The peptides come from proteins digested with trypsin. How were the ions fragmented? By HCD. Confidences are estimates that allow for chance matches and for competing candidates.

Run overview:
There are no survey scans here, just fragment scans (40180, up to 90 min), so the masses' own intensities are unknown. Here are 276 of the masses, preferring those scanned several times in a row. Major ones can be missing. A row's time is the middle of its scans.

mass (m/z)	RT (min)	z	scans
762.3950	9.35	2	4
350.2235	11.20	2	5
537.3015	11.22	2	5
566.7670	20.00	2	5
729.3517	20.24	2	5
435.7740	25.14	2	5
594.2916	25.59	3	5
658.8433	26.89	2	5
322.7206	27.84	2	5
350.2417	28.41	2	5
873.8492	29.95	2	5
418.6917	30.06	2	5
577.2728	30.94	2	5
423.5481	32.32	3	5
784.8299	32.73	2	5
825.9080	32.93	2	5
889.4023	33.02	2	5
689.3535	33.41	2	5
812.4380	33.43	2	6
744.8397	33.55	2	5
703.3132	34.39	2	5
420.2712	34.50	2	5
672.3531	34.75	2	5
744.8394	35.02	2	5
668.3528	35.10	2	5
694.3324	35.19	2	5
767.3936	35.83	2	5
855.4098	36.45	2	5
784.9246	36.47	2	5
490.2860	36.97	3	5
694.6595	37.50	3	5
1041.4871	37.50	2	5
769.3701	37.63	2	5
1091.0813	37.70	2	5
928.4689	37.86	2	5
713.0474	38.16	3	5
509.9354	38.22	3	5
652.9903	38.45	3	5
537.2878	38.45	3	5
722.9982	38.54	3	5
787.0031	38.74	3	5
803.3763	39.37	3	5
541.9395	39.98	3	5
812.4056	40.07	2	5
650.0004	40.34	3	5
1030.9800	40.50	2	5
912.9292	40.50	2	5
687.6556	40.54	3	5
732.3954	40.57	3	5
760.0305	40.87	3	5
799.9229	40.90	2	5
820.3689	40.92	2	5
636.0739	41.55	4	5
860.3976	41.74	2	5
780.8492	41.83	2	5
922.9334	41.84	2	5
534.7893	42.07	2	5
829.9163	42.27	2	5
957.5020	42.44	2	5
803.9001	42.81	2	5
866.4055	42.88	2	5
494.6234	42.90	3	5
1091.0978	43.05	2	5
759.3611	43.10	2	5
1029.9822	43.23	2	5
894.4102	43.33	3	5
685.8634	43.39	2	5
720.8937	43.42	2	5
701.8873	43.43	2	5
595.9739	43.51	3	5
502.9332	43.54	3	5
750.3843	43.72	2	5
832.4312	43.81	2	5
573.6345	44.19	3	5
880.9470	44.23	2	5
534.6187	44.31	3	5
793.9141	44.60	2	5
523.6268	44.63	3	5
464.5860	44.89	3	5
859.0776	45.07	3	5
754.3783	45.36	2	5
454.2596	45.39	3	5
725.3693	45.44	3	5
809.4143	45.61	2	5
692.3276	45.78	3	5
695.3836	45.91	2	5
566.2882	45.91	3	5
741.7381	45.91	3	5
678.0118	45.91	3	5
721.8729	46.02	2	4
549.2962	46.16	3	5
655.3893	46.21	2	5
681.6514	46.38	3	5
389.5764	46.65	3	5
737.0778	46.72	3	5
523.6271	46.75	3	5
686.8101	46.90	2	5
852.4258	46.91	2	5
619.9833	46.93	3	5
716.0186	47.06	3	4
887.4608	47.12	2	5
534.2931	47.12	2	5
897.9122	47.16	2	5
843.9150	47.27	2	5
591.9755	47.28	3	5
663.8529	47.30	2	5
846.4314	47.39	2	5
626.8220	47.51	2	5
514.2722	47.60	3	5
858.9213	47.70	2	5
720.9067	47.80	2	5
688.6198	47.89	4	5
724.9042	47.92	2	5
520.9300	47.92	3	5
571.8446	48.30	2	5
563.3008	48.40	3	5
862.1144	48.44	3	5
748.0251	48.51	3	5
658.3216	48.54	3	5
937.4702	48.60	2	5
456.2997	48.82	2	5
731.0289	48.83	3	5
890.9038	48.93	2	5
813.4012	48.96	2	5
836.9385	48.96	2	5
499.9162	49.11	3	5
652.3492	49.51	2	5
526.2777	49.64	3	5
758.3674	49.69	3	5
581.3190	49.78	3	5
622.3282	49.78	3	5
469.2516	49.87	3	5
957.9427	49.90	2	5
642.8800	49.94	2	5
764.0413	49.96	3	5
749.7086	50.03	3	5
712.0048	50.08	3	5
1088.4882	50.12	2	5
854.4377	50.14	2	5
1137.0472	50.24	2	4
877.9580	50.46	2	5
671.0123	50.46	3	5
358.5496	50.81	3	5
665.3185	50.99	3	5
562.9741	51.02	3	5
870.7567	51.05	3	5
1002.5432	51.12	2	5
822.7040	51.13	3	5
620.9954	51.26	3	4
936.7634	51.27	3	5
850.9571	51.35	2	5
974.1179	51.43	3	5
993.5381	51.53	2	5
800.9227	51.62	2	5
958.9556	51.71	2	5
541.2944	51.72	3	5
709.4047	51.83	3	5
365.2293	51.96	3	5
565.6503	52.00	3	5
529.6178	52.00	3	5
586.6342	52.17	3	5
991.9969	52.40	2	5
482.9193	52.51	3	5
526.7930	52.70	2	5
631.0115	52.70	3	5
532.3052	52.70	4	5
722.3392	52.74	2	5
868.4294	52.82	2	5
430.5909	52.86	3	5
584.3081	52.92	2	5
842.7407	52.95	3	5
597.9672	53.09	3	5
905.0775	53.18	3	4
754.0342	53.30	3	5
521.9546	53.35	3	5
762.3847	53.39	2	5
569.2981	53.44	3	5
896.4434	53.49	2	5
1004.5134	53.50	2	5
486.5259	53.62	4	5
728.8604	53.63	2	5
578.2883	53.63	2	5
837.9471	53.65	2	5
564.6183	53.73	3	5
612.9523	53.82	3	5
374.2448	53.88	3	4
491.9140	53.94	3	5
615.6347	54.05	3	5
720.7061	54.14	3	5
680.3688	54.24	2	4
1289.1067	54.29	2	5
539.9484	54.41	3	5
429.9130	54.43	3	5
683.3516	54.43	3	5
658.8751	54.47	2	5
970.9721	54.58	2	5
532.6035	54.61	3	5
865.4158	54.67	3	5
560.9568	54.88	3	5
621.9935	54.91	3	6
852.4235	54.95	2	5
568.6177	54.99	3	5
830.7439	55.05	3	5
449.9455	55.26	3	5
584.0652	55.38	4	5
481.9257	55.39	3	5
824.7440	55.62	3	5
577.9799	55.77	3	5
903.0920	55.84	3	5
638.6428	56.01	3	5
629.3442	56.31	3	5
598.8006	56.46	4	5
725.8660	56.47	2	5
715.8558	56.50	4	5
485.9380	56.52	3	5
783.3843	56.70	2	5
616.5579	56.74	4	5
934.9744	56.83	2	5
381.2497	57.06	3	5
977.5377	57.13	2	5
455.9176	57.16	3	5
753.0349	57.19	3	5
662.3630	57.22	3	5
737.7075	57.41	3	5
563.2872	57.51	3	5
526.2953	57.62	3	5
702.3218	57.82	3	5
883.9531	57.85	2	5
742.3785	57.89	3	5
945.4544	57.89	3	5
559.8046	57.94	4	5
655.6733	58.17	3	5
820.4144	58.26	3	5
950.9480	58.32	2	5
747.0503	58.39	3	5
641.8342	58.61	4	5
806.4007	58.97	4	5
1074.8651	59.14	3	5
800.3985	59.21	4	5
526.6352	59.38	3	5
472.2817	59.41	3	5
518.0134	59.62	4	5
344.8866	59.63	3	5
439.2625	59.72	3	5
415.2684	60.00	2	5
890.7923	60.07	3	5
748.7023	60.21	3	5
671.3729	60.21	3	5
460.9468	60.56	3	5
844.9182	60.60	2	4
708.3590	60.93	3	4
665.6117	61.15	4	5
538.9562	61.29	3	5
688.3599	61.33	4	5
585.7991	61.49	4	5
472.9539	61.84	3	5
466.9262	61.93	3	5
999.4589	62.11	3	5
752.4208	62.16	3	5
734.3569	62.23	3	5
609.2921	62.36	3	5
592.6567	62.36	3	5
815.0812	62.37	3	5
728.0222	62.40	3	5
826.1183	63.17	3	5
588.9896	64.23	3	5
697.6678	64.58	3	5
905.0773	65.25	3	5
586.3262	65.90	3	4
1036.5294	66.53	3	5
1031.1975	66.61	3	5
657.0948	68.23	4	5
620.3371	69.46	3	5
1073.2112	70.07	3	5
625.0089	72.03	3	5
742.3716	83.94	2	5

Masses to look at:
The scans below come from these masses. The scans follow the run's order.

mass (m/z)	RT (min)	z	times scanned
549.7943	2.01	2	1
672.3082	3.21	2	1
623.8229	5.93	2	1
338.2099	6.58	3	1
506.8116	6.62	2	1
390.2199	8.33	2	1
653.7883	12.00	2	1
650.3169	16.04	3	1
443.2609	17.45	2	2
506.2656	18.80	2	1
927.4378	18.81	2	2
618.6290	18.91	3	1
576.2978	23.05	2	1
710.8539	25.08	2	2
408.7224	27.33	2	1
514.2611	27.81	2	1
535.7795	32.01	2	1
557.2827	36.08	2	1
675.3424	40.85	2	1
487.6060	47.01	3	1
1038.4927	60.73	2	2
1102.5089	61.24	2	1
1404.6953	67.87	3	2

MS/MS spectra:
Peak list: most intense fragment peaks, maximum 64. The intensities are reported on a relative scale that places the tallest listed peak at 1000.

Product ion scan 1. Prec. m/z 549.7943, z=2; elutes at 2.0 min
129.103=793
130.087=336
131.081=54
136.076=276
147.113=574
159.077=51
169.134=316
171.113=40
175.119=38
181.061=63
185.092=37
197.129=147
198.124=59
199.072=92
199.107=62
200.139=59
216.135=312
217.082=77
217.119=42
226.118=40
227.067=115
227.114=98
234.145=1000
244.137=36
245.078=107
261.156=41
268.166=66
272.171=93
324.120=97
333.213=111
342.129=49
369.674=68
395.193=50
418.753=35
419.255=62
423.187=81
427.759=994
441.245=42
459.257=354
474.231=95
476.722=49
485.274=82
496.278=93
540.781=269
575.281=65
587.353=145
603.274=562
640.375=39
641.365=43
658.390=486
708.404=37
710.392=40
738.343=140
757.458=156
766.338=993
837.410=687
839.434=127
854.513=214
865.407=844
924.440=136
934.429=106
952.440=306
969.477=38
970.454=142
Proposed peptides: {"EDPVAKPSQK": "90%", "EDPVAKPQSK": "5%"}
These differ by one swap of neighbours.
Peak labels, assuming the first: 129.10 (y1-H2O); 130.09 (y1-NH3); 147.11 (y1); 217.08 (a2); 227.07 (b2-H2O); 245.08 (b2); 268.17 (int(PVA)); 324.12 (b3-H2O); 342.13 (b3); 418.75 (y8-H2O++); 423.19 (b4-H2O); 427.76 (y8++); 441.25 (y4-H2O); 459.26 (y4); 485.27 (y9++); 587.35 (y5); 640.38 (y6-H2O); 641.37 (y6-NH3); 658.39 (y6); 757.46 (y7); 854.51 (y8)

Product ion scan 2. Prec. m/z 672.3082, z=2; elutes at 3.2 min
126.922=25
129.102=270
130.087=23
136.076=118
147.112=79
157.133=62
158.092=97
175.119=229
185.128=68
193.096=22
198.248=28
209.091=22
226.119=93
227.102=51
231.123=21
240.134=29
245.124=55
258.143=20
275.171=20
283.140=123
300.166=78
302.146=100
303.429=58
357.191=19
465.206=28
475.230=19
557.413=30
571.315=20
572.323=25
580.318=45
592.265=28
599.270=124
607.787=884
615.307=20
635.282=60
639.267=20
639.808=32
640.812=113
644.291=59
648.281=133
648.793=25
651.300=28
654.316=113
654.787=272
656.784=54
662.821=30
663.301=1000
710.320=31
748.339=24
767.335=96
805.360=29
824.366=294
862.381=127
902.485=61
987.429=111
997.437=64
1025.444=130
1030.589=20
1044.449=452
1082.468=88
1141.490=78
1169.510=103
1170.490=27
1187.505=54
Proposed peptides: {"E[Methyl]RGYGGGGGGYGSR": "50%", "ER[Methyl]GYGGGGGGYGSR": "35%"}
These differ only in where the modification sits.
Peak labels, assuming the first: 136.08 (immonium Y); 158.09 (y1-NH3); 175.12 (y1); 245.12 (y2-NH3); 283.14 (b2-NH3); 300.17 (b2); 302.15 (y3-NH3); 357.19 (b3); 465.21 (y4-NH3); 592.27 (y13-NH3++); 663.30 (prec-H2O++); 710.32 (y8); 748.34 (b8); 805.36 (b9); 824.37 (y10); 862.38 (b10); 987.43 (y11); 1025.44 (b11); 1044.45 (y12); 1082.47 (b12)

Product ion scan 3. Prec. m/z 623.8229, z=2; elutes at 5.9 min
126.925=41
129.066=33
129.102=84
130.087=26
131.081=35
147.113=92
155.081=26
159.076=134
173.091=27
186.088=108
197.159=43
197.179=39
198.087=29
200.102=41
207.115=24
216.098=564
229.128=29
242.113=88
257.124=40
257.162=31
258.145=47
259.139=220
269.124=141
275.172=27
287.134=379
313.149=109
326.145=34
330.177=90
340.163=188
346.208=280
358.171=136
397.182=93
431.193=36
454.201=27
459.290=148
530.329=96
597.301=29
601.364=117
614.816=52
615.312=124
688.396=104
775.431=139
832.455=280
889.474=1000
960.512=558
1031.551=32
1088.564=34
Proposed peptides: {"TGGAAGGSSAAIAQK": "99%"}
Peak labels: 129.07 (int(GA)); 129.10 (y1-H2O); 130.09 (y1-NH3); 131.08 (a2); 147.11 (y1); 159.08 (b2); 186.09 (int(GGA)); 198.09 (b3-H2O); 200.10 (int(AQ)); 216.10 (b3); 257.12 (int(GGAA)); 257.16 (y2-H2O); 258.15 (y2-NH3); 259.14 (a4); 269.12 (b4-H2O); 275.17 (y2); 287.13 (b4); 330.18 (a5); 340.16 (b5-H2O); 346.21 (y3); 358.17 (b5); 397.18 (b6-H2O); 454.20 (b7-H2O); 459.29 (y4); 530.33 (y5); 601.36 (y6); 614.82 (prec-H2O++); 615.31 (prec-NH3++); 688.40 (y7); 775.43 (y8); 832.46 (y9); 889.47 (y10); 960.51 (y11); 1031.55 (y12); 1088.56 (y13)

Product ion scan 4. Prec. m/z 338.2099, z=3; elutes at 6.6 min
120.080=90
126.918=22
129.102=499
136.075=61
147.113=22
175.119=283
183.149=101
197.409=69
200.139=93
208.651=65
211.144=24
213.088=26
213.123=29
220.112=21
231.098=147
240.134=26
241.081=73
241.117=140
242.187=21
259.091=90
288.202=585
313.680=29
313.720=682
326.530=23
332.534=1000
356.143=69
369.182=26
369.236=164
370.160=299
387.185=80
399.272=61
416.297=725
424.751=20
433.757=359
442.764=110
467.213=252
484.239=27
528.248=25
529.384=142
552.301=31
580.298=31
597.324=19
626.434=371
Proposed peptides: {"KEEPLKLR": "99%"}
Peak labels: 175.12 (y1); 183.15 (int(PL-CO)); 200.14 (y3-NH3++); 208.65 (y3++); 211.14 (int(PL)); 231.10 (int(EE-CO)); 240.13 (b2-H2O); 241.08 (int(EE-H2O)); 241.12 (b2-NH3); 242.19 (int(LK)); 259.09 (int(EE)); 288.20 (y2); 313.72 (y5++); 332.53 (prec-NH3+++); 356.14 (int(EEP)); 369.24 (y6-H2O++); 370.16 (b3-NH3); 387.19 (b3); 399.27 (y3-NH3); 416.30 (y3); 433.76 (y7-H2O++); 442.76 (y7++); 467.21 (b4-NH3); 484.24 (b4); 529.38 (y4); 580.30 (b5-NH3); 597.32 (b5); 626.43 (y5)

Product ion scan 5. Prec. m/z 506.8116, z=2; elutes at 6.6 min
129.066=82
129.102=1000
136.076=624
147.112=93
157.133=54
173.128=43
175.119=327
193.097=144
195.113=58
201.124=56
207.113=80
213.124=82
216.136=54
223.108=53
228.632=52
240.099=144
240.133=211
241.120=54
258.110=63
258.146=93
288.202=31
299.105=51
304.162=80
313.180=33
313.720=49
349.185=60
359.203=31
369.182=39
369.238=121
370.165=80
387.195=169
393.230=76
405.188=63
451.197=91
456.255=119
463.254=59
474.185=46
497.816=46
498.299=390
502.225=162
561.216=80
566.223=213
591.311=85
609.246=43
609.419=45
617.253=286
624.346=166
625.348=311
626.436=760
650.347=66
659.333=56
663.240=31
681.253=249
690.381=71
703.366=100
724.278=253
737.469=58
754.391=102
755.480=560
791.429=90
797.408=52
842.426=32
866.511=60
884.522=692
Same neutral mass as scan 4, at another charge and at about the same time. Shared peaks include that scan's b3, y1, y2, y5 and y5++.
Proposed peptides: {"KEEPLKLR": "99%"}
Peak labels: 175.12 (y1); 240.13 (b2-H2O); 241.12 (b2-NH3); 258.15 (b2); 288.20 (y2); 313.72 (y5++); 369.18 (b3-H2O); 369.24 (y6-H2O++); 370.17 (b3-NH3); 387.20 (b3); 497.82 (prec-H2O++); 498.30 (prec-NH3++); 609.42 (y5-NH3); 626.44 (y5); 737.47 (y6-H2O); 755.48 (y6); 866.51 (y7-H2O); 884.52 (y7)

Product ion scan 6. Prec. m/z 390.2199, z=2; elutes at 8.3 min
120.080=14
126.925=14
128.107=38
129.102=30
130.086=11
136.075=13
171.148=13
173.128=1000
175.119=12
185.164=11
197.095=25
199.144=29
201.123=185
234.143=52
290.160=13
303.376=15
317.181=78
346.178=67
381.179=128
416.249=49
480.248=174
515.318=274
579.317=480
Proposed peptides: {"SIVVM[Oxidation]SK": "80%"}
Peak labels: 129.10 (y1-H2O); 130.09 (y1-NH3); 171.15 (int(VV-CO)); 173.13 (a2); 199.14 (int(VV)); 201.12 (b2); 234.14 (y2); 290.16 (y5++); 317.18 (y3-CH4SO); 346.18 (int(VVM[Oxidation])); 381.18 (y3); 416.25 (y4-CH4SO); 480.25 (y4); 515.32 (y5-CH4SO); 579.32 (y5)

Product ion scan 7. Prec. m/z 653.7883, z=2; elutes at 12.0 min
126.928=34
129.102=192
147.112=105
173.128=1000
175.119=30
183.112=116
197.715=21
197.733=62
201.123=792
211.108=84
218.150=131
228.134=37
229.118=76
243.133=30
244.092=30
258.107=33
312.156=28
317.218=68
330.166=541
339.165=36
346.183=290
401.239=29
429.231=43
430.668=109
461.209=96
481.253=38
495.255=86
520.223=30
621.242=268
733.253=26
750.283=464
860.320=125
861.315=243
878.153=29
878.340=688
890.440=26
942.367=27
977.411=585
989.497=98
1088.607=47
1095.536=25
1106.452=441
Proposed peptides: {"SLEVQEC[Carbamidomethyl]DGNR": "99%"}
Peak labels: 173.13 (a2); 175.12 (y1); 183.11 (b2-H2O); 201.12 (b2); 211.11 (int(EV-H2O)); 228.13 (int(VQ)); 229.12 (int(EV)); 243.13 (int(LE)); 258.11 (int(QE)); 312.16 (b3-H2O); 330.17 (b3); 346.18 (y3); 401.24 (a4); 429.23 (b4); 430.67 (y7-H2O++); 461.21 (y4); 621.24 (y5); 733.25 (y6-NH3); 750.28 (y6); 861.32 (y7-NH3); 878.34 (y7); 977.41 (y8); 1106.45 (y9)

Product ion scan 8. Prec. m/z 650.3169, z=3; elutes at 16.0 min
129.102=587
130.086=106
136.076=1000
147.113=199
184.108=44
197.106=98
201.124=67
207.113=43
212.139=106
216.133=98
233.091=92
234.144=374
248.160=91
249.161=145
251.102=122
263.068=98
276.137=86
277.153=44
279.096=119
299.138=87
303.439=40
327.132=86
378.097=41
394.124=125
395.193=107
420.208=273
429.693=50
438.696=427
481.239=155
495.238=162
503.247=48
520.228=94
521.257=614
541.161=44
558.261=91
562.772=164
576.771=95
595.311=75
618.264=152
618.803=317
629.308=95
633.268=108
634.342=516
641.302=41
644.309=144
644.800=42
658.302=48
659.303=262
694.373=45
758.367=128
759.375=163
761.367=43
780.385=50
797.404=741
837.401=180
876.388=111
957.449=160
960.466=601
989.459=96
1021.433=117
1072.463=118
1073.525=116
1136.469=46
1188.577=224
Proposed peptides: {"M[Oxidation]KDNQKDIYYITGESK": "99%"}
Peak labels: 129.10 (y1-H2O); 130.09 (y1-NH3); 136.08 (immonium Y); 147.11 (y1); 212.14 (b2-CH4SO); 216.13 (y2-H2O); 234.14 (y2); 249.16 (int(IY-CO)); 276.14 (b2); 277.15 (int(IY)); 299.14 (int(YY-CO)); 327.13 (int(YY)); 420.21 (y4); 429.69 (b7-H2O++); 438.70 (b7++); 495.24 (b8++); 503.25 (y5-H2O); 521.26 (y5); 576.77 (b9++); 633.27 (b5); 634.34 (y6); 644.31 (prec-H2O+++); 658.30 (b10++); 761.37 (b6); 780.39 (y7-NH3); 797.40 (y7); 837.40 (y14++); 876.39 (b7); 960.47 (y8); 1188.58 (y10)
Likely also present: YDDM[Oxidation]VTYM[Oxidation]TK [z=2] - 248.16 (y2); 279.10 (b2); 394.12 (b3); 395.19 (y3); 541.16 (b4); 558.26 (y4); 659.30 (y5)

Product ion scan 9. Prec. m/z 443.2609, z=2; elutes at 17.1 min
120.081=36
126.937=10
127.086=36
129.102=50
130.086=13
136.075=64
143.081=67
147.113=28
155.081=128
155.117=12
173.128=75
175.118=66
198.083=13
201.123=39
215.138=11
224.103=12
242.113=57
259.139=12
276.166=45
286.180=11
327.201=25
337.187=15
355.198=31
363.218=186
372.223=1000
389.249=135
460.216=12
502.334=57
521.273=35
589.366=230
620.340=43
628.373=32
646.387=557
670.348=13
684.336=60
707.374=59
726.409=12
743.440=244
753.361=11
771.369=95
Proposed peptides: {"AAPGSIITR": "99%"}
Peak labels: 127.09 (int(PG-CO)); 143.08 (b2); 155.08 (int(PG)); 173.13 (int(SI-CO)); 175.12 (y1); 201.12 (int(SI)); 215.14 (int(IT)); 224.10 (int(PGS-H2O)); 242.11 (int(PGS)); 259.14 (y2-NH3); 276.17 (y2); 286.18 (y5-H2O++); 355.20 (int(PGSI)); 363.22 (y7-H2O++); 372.22 (y7++); 389.25 (y3); 502.33 (y4); 589.37 (y5); 628.37 (y6-H2O); 646.39 (y6); 726.41 (y7-NH3); 743.44 (y7)

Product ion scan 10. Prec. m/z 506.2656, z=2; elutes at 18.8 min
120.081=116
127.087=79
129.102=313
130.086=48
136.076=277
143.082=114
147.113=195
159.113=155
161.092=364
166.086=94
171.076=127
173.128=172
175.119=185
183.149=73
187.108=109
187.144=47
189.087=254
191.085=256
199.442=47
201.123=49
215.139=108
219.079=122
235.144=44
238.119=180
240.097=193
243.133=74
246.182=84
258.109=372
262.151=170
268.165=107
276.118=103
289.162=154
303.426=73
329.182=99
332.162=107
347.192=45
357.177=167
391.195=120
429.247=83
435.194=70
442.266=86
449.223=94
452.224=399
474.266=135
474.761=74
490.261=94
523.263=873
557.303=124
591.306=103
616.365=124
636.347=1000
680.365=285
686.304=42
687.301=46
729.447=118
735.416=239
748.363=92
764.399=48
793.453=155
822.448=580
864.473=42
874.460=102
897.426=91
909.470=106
Proposed peptides: {"TSSVLAYGGR via the M+1 peak": "90%"}
Peak labels: 136.08 (immonium Y); 159.11 (int(SV-CO)); 161.09 (a2); 171.08 (b2-H2O); 175.12 (y1); 187.11 (int(SV)); 189.09 (b2); 258.11 (b3-H2O); 276.12 (b3); 289.16 (y3); 357.18 (b4-H2O); 452.22 (y4); 523.26 (y5); 636.35 (y6); 735.42 (y7); 822.45 (y8)

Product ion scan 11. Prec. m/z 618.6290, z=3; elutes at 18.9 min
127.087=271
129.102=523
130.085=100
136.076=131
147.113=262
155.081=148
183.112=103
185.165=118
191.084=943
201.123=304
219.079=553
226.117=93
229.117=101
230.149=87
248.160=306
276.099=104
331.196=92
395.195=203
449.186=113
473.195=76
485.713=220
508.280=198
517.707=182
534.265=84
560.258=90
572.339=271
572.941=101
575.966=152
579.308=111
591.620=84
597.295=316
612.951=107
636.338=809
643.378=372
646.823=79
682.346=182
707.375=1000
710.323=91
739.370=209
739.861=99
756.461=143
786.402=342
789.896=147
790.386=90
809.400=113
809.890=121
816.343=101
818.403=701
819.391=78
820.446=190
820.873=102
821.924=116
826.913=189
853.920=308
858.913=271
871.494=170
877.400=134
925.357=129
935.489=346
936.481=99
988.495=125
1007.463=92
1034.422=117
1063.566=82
Proposed peptides: {"M[Oxidation]AGTNANDKDIAGALM[Oxidation]TK": "99%"}
Peak labels: 129.10 (y1-H2O); 130.09 (y1-NH3); 147.11 (y1); 155.08 (b2-CH4SO); 191.08 (a2); 201.12 (int(DI-CO)); 219.08 (b2); 229.12 (int(DI)); 230.15 (y2-H2O); 248.16 (y2); 276.10 (b3); 331.20 (y3-CH4SO); 395.20 (y3); 473.20 (int(NDKD)); 508.28 (y4); 517.71 (b10++); 572.34 (y6-CH4SO); 579.31 (y5); 597.30 (prec-CH4SO+++); 612.95 (prec-NH3+++); 636.34 (y6); 643.38 (y7-CH4SO); 646.82 (y12++); 682.35 (y13++); 707.38 (y7); 739.37 (y14++); 756.46 (y8-CH4SO); 786.40 (y16-CH4SO++); 789.90 (y15++); 809.40 (y16-H2O++); 809.89 (y16-NH3++); 818.40 (y16++); 821.92 (y17-CH4SO++); 853.92 (y17++); 935.49 (y9); 1034.42 (b10); 1063.57 (y10)

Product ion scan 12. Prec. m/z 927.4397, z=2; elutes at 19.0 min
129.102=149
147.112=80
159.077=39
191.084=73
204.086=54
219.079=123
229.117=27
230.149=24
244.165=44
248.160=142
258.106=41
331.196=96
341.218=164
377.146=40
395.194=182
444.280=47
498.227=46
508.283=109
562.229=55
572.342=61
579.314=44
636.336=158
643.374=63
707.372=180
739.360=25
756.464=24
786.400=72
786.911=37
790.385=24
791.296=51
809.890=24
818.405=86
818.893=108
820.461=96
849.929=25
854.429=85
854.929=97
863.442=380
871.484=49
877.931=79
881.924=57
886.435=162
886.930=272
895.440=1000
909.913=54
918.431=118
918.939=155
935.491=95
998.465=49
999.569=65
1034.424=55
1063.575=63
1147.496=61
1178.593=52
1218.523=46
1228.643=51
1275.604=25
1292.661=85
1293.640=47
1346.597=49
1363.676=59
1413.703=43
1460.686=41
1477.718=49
Same neutral mass as scan 11, at another charge and at about the same time. The peaks in common include that scan's y4, y5, y6, y7, y9, y10, y14++ and y16++.
Proposed peptides: {"M[Oxidation]AGTNANDKDIAGALM[Oxidation]TK": "99%"}
Peak labels: 129.10 (y1-H2O); 147.11 (y1); 159.08 (int(GT)); 191.08 (a2); 219.08 (b2); 229.12 (int(DI)); 230.15 (y2-H2O); 248.16 (y2); 331.20 (y3-CH4SO); 377.15 (b4); 395.19 (y3); 444.28 (y4-CH4SO); 498.23 (b6-CH4SO); 508.28 (y4); 562.23 (b6); 572.34 (y6-CH4SO); 579.31 (y5); 636.34 (y6); 643.37 (y7-CH4SO); 707.37 (y7); 739.36 (y14++); 786.40 (y16-CH4SO++); 791.30 (b8); 809.89 (y16-NH3++); 818.41 (y16++); 820.46 (y8); 871.48 (y9-CH4SO); 895.44 (prec-CH4SO++); 918.43 (prec-H2O++); 918.94 (prec-NH3++); 935.49 (y9); 1034.42 (b10); 1063.58 (y10); 1147.50 (b11); 1178.59 (y11); 1218.52 (b12); 1228.64 (y12-CH4SO); 1275.60 (y12-NH3); 1292.66 (y12); 1346.60 (b14); 1363.68 (y13); 1460.69 (y14-NH3); 1477.72 (y14)

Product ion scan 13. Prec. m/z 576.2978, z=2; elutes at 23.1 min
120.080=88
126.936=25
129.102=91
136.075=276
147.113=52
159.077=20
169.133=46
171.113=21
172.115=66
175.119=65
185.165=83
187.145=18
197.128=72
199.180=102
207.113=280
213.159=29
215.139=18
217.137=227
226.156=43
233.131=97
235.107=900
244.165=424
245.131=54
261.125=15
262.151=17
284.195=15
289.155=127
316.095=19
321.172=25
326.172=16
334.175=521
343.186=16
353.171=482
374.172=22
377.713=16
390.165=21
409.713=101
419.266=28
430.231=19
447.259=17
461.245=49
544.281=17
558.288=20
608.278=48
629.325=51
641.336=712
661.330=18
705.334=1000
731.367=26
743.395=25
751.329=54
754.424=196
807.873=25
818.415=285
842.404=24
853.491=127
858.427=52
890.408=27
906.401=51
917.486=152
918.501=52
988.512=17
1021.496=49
Proposed peptides: {"YAVLPM[Oxidation]AQSR": "99%"}
Peak labels: 136.08 (immonium Y); 171.11 (int(AV)); 175.12 (y1); 185.17 (int(VL-CO)); 207.11 (a2); 213.16 (int(VL)); 235.11 (b2); 262.15 (y2); 284.20 (int(AVL)); 321.17 (y6-CH4SO++); 334.18 (b3); 353.17 (y6++); 377.71 (y7-CH4SO++); 409.71 (y7++); 419.27 (a4); 447.26 (b4); 461.25 (y4); 544.28 (y5-CH4SO); 608.28 (y5); 641.34 (y6-CH4SO); 705.33 (y6); 754.42 (y7-CH4SO); 818.42 (y7); 853.49 (y8-CH4SO); 917.49 (y8); 988.51 (y9)

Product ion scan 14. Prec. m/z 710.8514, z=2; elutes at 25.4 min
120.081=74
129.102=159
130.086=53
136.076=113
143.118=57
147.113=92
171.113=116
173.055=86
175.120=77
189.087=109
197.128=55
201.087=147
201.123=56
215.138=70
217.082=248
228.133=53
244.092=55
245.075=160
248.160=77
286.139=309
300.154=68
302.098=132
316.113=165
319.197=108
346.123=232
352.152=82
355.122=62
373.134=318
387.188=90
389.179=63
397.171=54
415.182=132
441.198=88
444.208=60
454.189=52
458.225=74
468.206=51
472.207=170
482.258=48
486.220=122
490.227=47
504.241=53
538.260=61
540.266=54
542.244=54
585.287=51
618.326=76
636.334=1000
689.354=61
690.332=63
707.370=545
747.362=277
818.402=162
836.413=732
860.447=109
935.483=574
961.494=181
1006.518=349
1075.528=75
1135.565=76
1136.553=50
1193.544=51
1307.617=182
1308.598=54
Proposed peptides: {"IGDEAVEAPGYATK": "99%"}
Peak labels: 129.10 (y1-H2O); 130.09 (y1-NH3); 136.08 (immonium Y); 143.12 (a2); 147.11 (y1); 171.11 (b2); 173.06 (int(GD)); 201.09 (int(EA)); 217.08 (int(DE-CO)); 245.08 (int(DE)); 248.16 (y2); 286.14 (b3); 300.15 (int(EAV)); 302.10 (int(GDE)); 316.11 (int(DEA)); 319.20 (y3); 373.13 (int(GDEA)); 387.19 (a4); 389.18 (int(APGY)); 397.17 (b4-H2O); 415.18 (b4); 458.23 (a5); 468.21 (b5-H2O); 482.26 (y4); 486.22 (b5); 490.23 (int(PGYAT)); 585.29 (b6); 618.33 (y6-H2O); 636.33 (y6); 689.35 (y7-H2O); 707.37 (y7); 818.40 (y8-H2O); 836.41 (y8); 935.48 (y9); 1006.52 (y10); 1135.57 (y11); 1307.62 (y13)

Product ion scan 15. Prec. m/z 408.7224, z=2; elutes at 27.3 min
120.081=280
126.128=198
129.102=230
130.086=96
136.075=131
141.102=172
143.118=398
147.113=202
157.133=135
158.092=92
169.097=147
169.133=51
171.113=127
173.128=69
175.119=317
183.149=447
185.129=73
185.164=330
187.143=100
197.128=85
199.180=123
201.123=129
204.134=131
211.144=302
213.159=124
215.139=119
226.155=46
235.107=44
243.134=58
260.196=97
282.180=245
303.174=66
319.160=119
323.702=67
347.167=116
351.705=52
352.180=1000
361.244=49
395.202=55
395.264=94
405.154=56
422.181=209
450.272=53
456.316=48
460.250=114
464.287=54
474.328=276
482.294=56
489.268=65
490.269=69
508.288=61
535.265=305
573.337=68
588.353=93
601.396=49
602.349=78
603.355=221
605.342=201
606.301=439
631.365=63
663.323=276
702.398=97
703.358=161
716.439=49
Proposed peptides: {"LPAISC[Carbamidomethyl]R": "35%", "LPALSC[Carbamidomethyl]R": "35%", "LPALC[Carbamidomethyl]SR": "25%"}
Peak labels, assuming the first: 158.09 (y1-NH3); 175.12 (y1); 183.15 (a2); 211.14 (b2); 282.18 (b3); 352.18 (y6++); 395.26 (b4); 405.15 (y3-NH3); 422.18 (y3); 464.29 (b5-H2O); 482.29 (b5); 535.27 (y4); 606.30 (y5); 703.36 (y6)

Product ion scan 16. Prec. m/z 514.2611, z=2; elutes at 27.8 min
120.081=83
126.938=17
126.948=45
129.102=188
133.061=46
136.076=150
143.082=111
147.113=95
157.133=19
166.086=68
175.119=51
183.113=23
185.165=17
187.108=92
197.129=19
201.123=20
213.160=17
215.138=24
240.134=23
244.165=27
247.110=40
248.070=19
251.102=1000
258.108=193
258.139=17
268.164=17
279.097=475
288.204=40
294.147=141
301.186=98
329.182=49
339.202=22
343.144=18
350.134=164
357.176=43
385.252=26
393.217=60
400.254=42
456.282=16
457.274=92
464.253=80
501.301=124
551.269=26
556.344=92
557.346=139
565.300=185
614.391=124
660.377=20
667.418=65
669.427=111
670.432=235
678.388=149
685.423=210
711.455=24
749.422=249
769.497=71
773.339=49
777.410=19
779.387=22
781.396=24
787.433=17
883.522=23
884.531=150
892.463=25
Proposed peptides: {"DYALTAVM[Oxidation]K": "99%"}
Peak labels: 129.10 (y1-H2O); 136.08 (immonium Y); 147.11 (y1); 197.13 (int(LT-H2O)); 215.14 (int(LT)); 247.11 (int(VM[Oxidation])); 251.10 (a2); 279.10 (b2); 294.15 (y2); 350.13 (b3); 393.22 (y3); 400.25 (y4-CH4SO); 464.25 (y4); 501.30 (y5-CH4SO); 565.30 (y5); 614.39 (y6-CH4SO); 660.38 (y6-H2O); 678.39 (y6); 685.42 (y7-CH4SO); 749.42 (y7)

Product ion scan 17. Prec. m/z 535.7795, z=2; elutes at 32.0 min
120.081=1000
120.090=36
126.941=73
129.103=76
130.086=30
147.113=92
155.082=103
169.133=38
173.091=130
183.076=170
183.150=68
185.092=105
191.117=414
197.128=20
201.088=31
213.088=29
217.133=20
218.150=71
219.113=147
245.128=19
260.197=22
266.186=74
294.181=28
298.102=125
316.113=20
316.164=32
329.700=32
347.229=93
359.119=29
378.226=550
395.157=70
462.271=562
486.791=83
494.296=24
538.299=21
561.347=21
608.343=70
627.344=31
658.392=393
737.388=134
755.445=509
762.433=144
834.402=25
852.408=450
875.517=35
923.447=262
Proposed peptides: {"EADPPVPFAK": "99%"}
Peak labels: 120.08 (immonium F); 129.10 (y1-H2O); 130.09 (y1-NH3); 147.11 (y1); 169.13 (int(PV-CO)); 173.09 (a2); 183.08 (b2-H2O); 185.09 (int(DP-CO)); 197.13 (int(PV)); 201.09 (b2); 213.09 (int(DP)); 217.13 (int(PF-CO)); 218.15 (y2); 245.13 (int(PF)); 294.18 (int(PPV)); 298.10 (b3-H2O); 316.11 (b3); 316.16 (int(PFA)); 329.70 (y6++); 378.23 (y7++); 395.16 (b4-H2O); 462.27 (y4); 538.30 (int(PPVPF)); 658.39 (y6); 755.45 (y7)
Likely also present: FADENFSLK [z=2] - 219.11 (b2); 260.20 (y2); 347.23 (y3); 494.30 (y4); 608.34 (y5); 852.41 (y7); 923.45 (y8)

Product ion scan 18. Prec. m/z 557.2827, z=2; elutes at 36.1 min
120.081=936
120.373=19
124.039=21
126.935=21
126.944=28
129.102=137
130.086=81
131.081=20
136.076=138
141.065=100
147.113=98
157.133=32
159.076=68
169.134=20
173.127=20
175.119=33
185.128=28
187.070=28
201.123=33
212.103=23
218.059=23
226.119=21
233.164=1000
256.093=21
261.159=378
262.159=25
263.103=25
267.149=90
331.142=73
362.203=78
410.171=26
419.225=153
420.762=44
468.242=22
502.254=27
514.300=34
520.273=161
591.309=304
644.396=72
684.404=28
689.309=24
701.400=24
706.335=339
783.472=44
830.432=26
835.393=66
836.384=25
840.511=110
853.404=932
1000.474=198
Proposed peptides: {"LFFDATGTNK": "99%"}
Peak labels: 120.08 (immonium F); 129.10 (y1-H2O); 130.09 (y1-NH3); 131.08 (int(TG-CO)); 141.07 (int(TG-H2O)); 147.11 (y1); 159.08 (int(TG)); 187.07 (int(DA)); 233.16 (a2); 261.16 (b2); 263.10 (int(FD)); 362.20 (y3); 410.17 (int(FFD)); 419.23 (y4); 520.27 (y5); 591.31 (y6); 689.31 (y7-NH3); 706.34 (y7); 835.39 (b8-H2O); 836.38 (y8-NH3); 853.40 (b8); 1000.47 (y9)

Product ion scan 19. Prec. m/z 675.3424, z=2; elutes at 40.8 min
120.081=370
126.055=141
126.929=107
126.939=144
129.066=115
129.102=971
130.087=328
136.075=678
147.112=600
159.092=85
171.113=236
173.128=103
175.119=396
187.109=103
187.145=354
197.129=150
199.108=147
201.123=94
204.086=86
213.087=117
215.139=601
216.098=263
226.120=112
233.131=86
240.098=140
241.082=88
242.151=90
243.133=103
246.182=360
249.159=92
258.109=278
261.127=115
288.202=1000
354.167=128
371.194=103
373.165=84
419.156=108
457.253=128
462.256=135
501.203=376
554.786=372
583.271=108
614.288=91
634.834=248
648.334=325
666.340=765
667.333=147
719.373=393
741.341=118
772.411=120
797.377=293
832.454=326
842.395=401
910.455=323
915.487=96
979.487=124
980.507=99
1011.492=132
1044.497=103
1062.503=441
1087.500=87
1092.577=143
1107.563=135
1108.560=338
Proposed peptides: {"QEIM[Oxidation]LAWSEVK": "99%"}
Peak labels: 129.10 (y1-H2O); 130.09 (y1-NH3); 147.11 (y1); 159.09 (immonium W); 240.10 (b2-H2O); 241.08 (b2-NH3); 246.18 (y2); 258.11 (b2); 354.17 (b3-NH3); 371.19 (b3); 462.26 (y4); 501.20 (b4-NH3); 614.29 (b5-NH3); 648.33 (y5); 666.34 (prec-H2O++); 719.37 (y6); 832.45 (y7); 979.49 (y8); 1092.58 (y9)

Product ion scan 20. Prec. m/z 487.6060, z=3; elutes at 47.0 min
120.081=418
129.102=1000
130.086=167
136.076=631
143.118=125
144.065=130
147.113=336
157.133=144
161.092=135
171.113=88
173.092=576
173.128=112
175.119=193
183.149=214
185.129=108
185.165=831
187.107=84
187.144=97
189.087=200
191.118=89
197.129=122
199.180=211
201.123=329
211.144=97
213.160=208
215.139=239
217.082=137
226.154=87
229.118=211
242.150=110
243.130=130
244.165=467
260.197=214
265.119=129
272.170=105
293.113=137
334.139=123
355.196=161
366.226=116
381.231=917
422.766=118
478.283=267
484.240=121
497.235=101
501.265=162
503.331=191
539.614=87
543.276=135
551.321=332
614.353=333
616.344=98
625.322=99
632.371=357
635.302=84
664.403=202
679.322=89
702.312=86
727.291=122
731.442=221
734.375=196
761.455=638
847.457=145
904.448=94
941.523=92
Proposed peptides: {"YEVKDVLIQEPK": "99%"}
Peak labels: 129.10 (y1-H2O); 130.09 (y1-NH3); 136.08 (immonium Y); 147.11 (y1); 187.11 (y3++); 226.15 (y2-H2O); 244.17 (y2); 265.12 (a2); 293.11 (b2); 355.20 (y3-H2O); 484.24 (y4-NH3); 501.27 (y4); 614.35 (y5); 635.30 (b5); 734.38 (b6); 847.46 (b7); 941.52 (y8)

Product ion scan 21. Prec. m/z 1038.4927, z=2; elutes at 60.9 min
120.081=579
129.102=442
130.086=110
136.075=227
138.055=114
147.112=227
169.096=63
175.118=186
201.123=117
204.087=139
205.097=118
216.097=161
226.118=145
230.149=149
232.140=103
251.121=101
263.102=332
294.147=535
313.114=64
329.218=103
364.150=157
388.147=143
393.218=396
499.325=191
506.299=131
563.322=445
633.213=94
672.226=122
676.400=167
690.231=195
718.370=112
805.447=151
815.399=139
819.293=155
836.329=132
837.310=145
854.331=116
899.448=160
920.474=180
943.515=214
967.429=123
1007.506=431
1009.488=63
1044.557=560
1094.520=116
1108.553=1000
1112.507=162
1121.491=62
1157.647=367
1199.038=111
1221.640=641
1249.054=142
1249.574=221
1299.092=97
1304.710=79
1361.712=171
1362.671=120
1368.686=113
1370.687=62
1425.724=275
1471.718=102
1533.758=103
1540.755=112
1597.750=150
Proposed peptides: {"FDTNGDGFITSDELGLVM[Oxidation]K via the M+1 peak": "99%"}
Peak labels: 120.08 (immonium F); 129.10 (y1-H2O); 130.09 (y1-NH3); 147.11 (y1); 205.10 (int(GF)); 216.10 (int(TN)); 230.15 (y2-CH4SO); 263.10 (b2); 294.15 (y2); 329.22 (y3-CH4SO); 364.15 (b3); 388.15 (int(DTNG)); 393.22 (y3); 499.33 (y5-CH4SO); 506.30 (y4); 563.32 (y5); 633.21 (b6-NH3); 676.40 (y6); 690.23 (b7-NH3); 805.45 (y7); 837.31 (b8-NH3); 854.33 (b8); 920.47 (y8); 1007.51 (y9); 1044.56 (y10-CH4SO); 1108.55 (y10); 1221.64 (y11); 1304.71 (y12-CH4SO); 1425.72 (y13); 1540.76 (y14)

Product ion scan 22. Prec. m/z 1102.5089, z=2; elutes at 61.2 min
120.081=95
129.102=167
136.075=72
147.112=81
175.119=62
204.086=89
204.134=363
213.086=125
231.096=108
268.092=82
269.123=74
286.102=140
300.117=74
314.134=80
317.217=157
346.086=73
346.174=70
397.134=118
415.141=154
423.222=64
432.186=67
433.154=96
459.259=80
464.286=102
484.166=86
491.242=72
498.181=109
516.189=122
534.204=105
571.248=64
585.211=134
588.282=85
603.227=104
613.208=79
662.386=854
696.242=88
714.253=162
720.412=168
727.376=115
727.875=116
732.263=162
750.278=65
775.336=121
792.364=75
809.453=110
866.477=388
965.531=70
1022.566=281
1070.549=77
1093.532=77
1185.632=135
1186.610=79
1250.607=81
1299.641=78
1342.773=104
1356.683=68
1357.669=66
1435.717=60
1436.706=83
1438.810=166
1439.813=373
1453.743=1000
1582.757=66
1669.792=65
Proposed peptides: {"DSTETSEPGNYGVGFPTFIGK via the M+1 peak": "99%"}
Peak labels: 120.08 (immonium F); 129.10 (y1-H2O); 136.08 (immonium Y); 147.11 (y1); 204.13 (y2); 213.09 (int(TE-H2O)); 231.10 (int(TE)); 269.12 (int(PGN)); 286.10 (b3-H2O); 314.13 (int(SEP)); 317.22 (y3); 346.17 (int(FPT)); 415.14 (b4-H2O); 432.19 (int(PGNY)); 433.15 (b4); 459.26 (int(PTFI)); 464.29 (y4); 516.19 (b5-H2O); 534.20 (b5); 603.23 (b6-H2O); 662.39 (y6); 727.38 (y14++); 727.88 (y14++ 13C); 732.26 (b7-H2O); 750.28 (b7); 809.45 (y7); 866.48 (y8); 1022.57 (y10); 1185.63 (y11); 1356.68 (y13); 1436.71 (y14-NH3); 1453.74 (y14)

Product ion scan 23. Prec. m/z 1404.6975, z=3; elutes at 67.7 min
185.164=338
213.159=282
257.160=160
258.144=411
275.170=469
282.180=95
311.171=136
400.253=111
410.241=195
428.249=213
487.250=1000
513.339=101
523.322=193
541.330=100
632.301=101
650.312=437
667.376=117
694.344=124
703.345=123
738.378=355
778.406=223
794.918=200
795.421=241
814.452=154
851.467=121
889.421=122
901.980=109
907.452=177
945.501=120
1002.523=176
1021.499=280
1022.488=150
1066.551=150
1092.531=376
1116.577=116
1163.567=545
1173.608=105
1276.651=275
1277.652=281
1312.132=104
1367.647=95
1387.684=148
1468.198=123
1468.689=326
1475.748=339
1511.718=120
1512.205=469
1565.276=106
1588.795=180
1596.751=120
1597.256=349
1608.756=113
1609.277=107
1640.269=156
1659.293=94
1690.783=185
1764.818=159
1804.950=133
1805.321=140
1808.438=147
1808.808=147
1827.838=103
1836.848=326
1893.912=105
Proposed peptides: unknown

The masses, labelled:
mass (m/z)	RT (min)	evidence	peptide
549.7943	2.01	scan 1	EDPVAKPSQK
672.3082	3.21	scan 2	E[Methyl]RGYGGGGGGYGSR (site uncertain)
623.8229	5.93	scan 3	TGGAAGGSSAAIAQK
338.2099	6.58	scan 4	KEEPLKLR
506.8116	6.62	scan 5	KEEPLKLR
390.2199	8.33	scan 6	SIVVM[Oxidation]SK (uncertain)
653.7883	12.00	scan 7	SLEVQEC[Carbamidomethyl]DGNR
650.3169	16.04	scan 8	M[Oxidation]KDNQKDIYYITGESK
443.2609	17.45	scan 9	AAPGSIITR
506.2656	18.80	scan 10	TSSVLAYGGR via the M+1 peak
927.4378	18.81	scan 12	M[Oxidation]AGTNANDKDIAGALM[Oxidation]TK
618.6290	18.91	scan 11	M[Oxidation]AGTNANDKDIAGALM[Oxidation]TK
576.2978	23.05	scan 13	YAVLPM[Oxidation]AQSR
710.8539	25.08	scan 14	IGDEAVEAPGYATK
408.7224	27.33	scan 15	LPAISC[Carbamidomethyl]R (only a guess)
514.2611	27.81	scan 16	DYALTAVM[Oxidation]K
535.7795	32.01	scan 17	EADPPVPFAK
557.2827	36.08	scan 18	LFFDATGTNK
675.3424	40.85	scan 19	QEIM[Oxidation]LAWSEVK
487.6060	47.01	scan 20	YEVKDVLIQEPK
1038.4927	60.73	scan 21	FDTNGDGFITSDELGLVM[Oxidation]K via the M+1 peak
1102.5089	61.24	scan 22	DSTETSEPGNYGVGFPTFIGK via the M+1 peak
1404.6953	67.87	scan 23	no label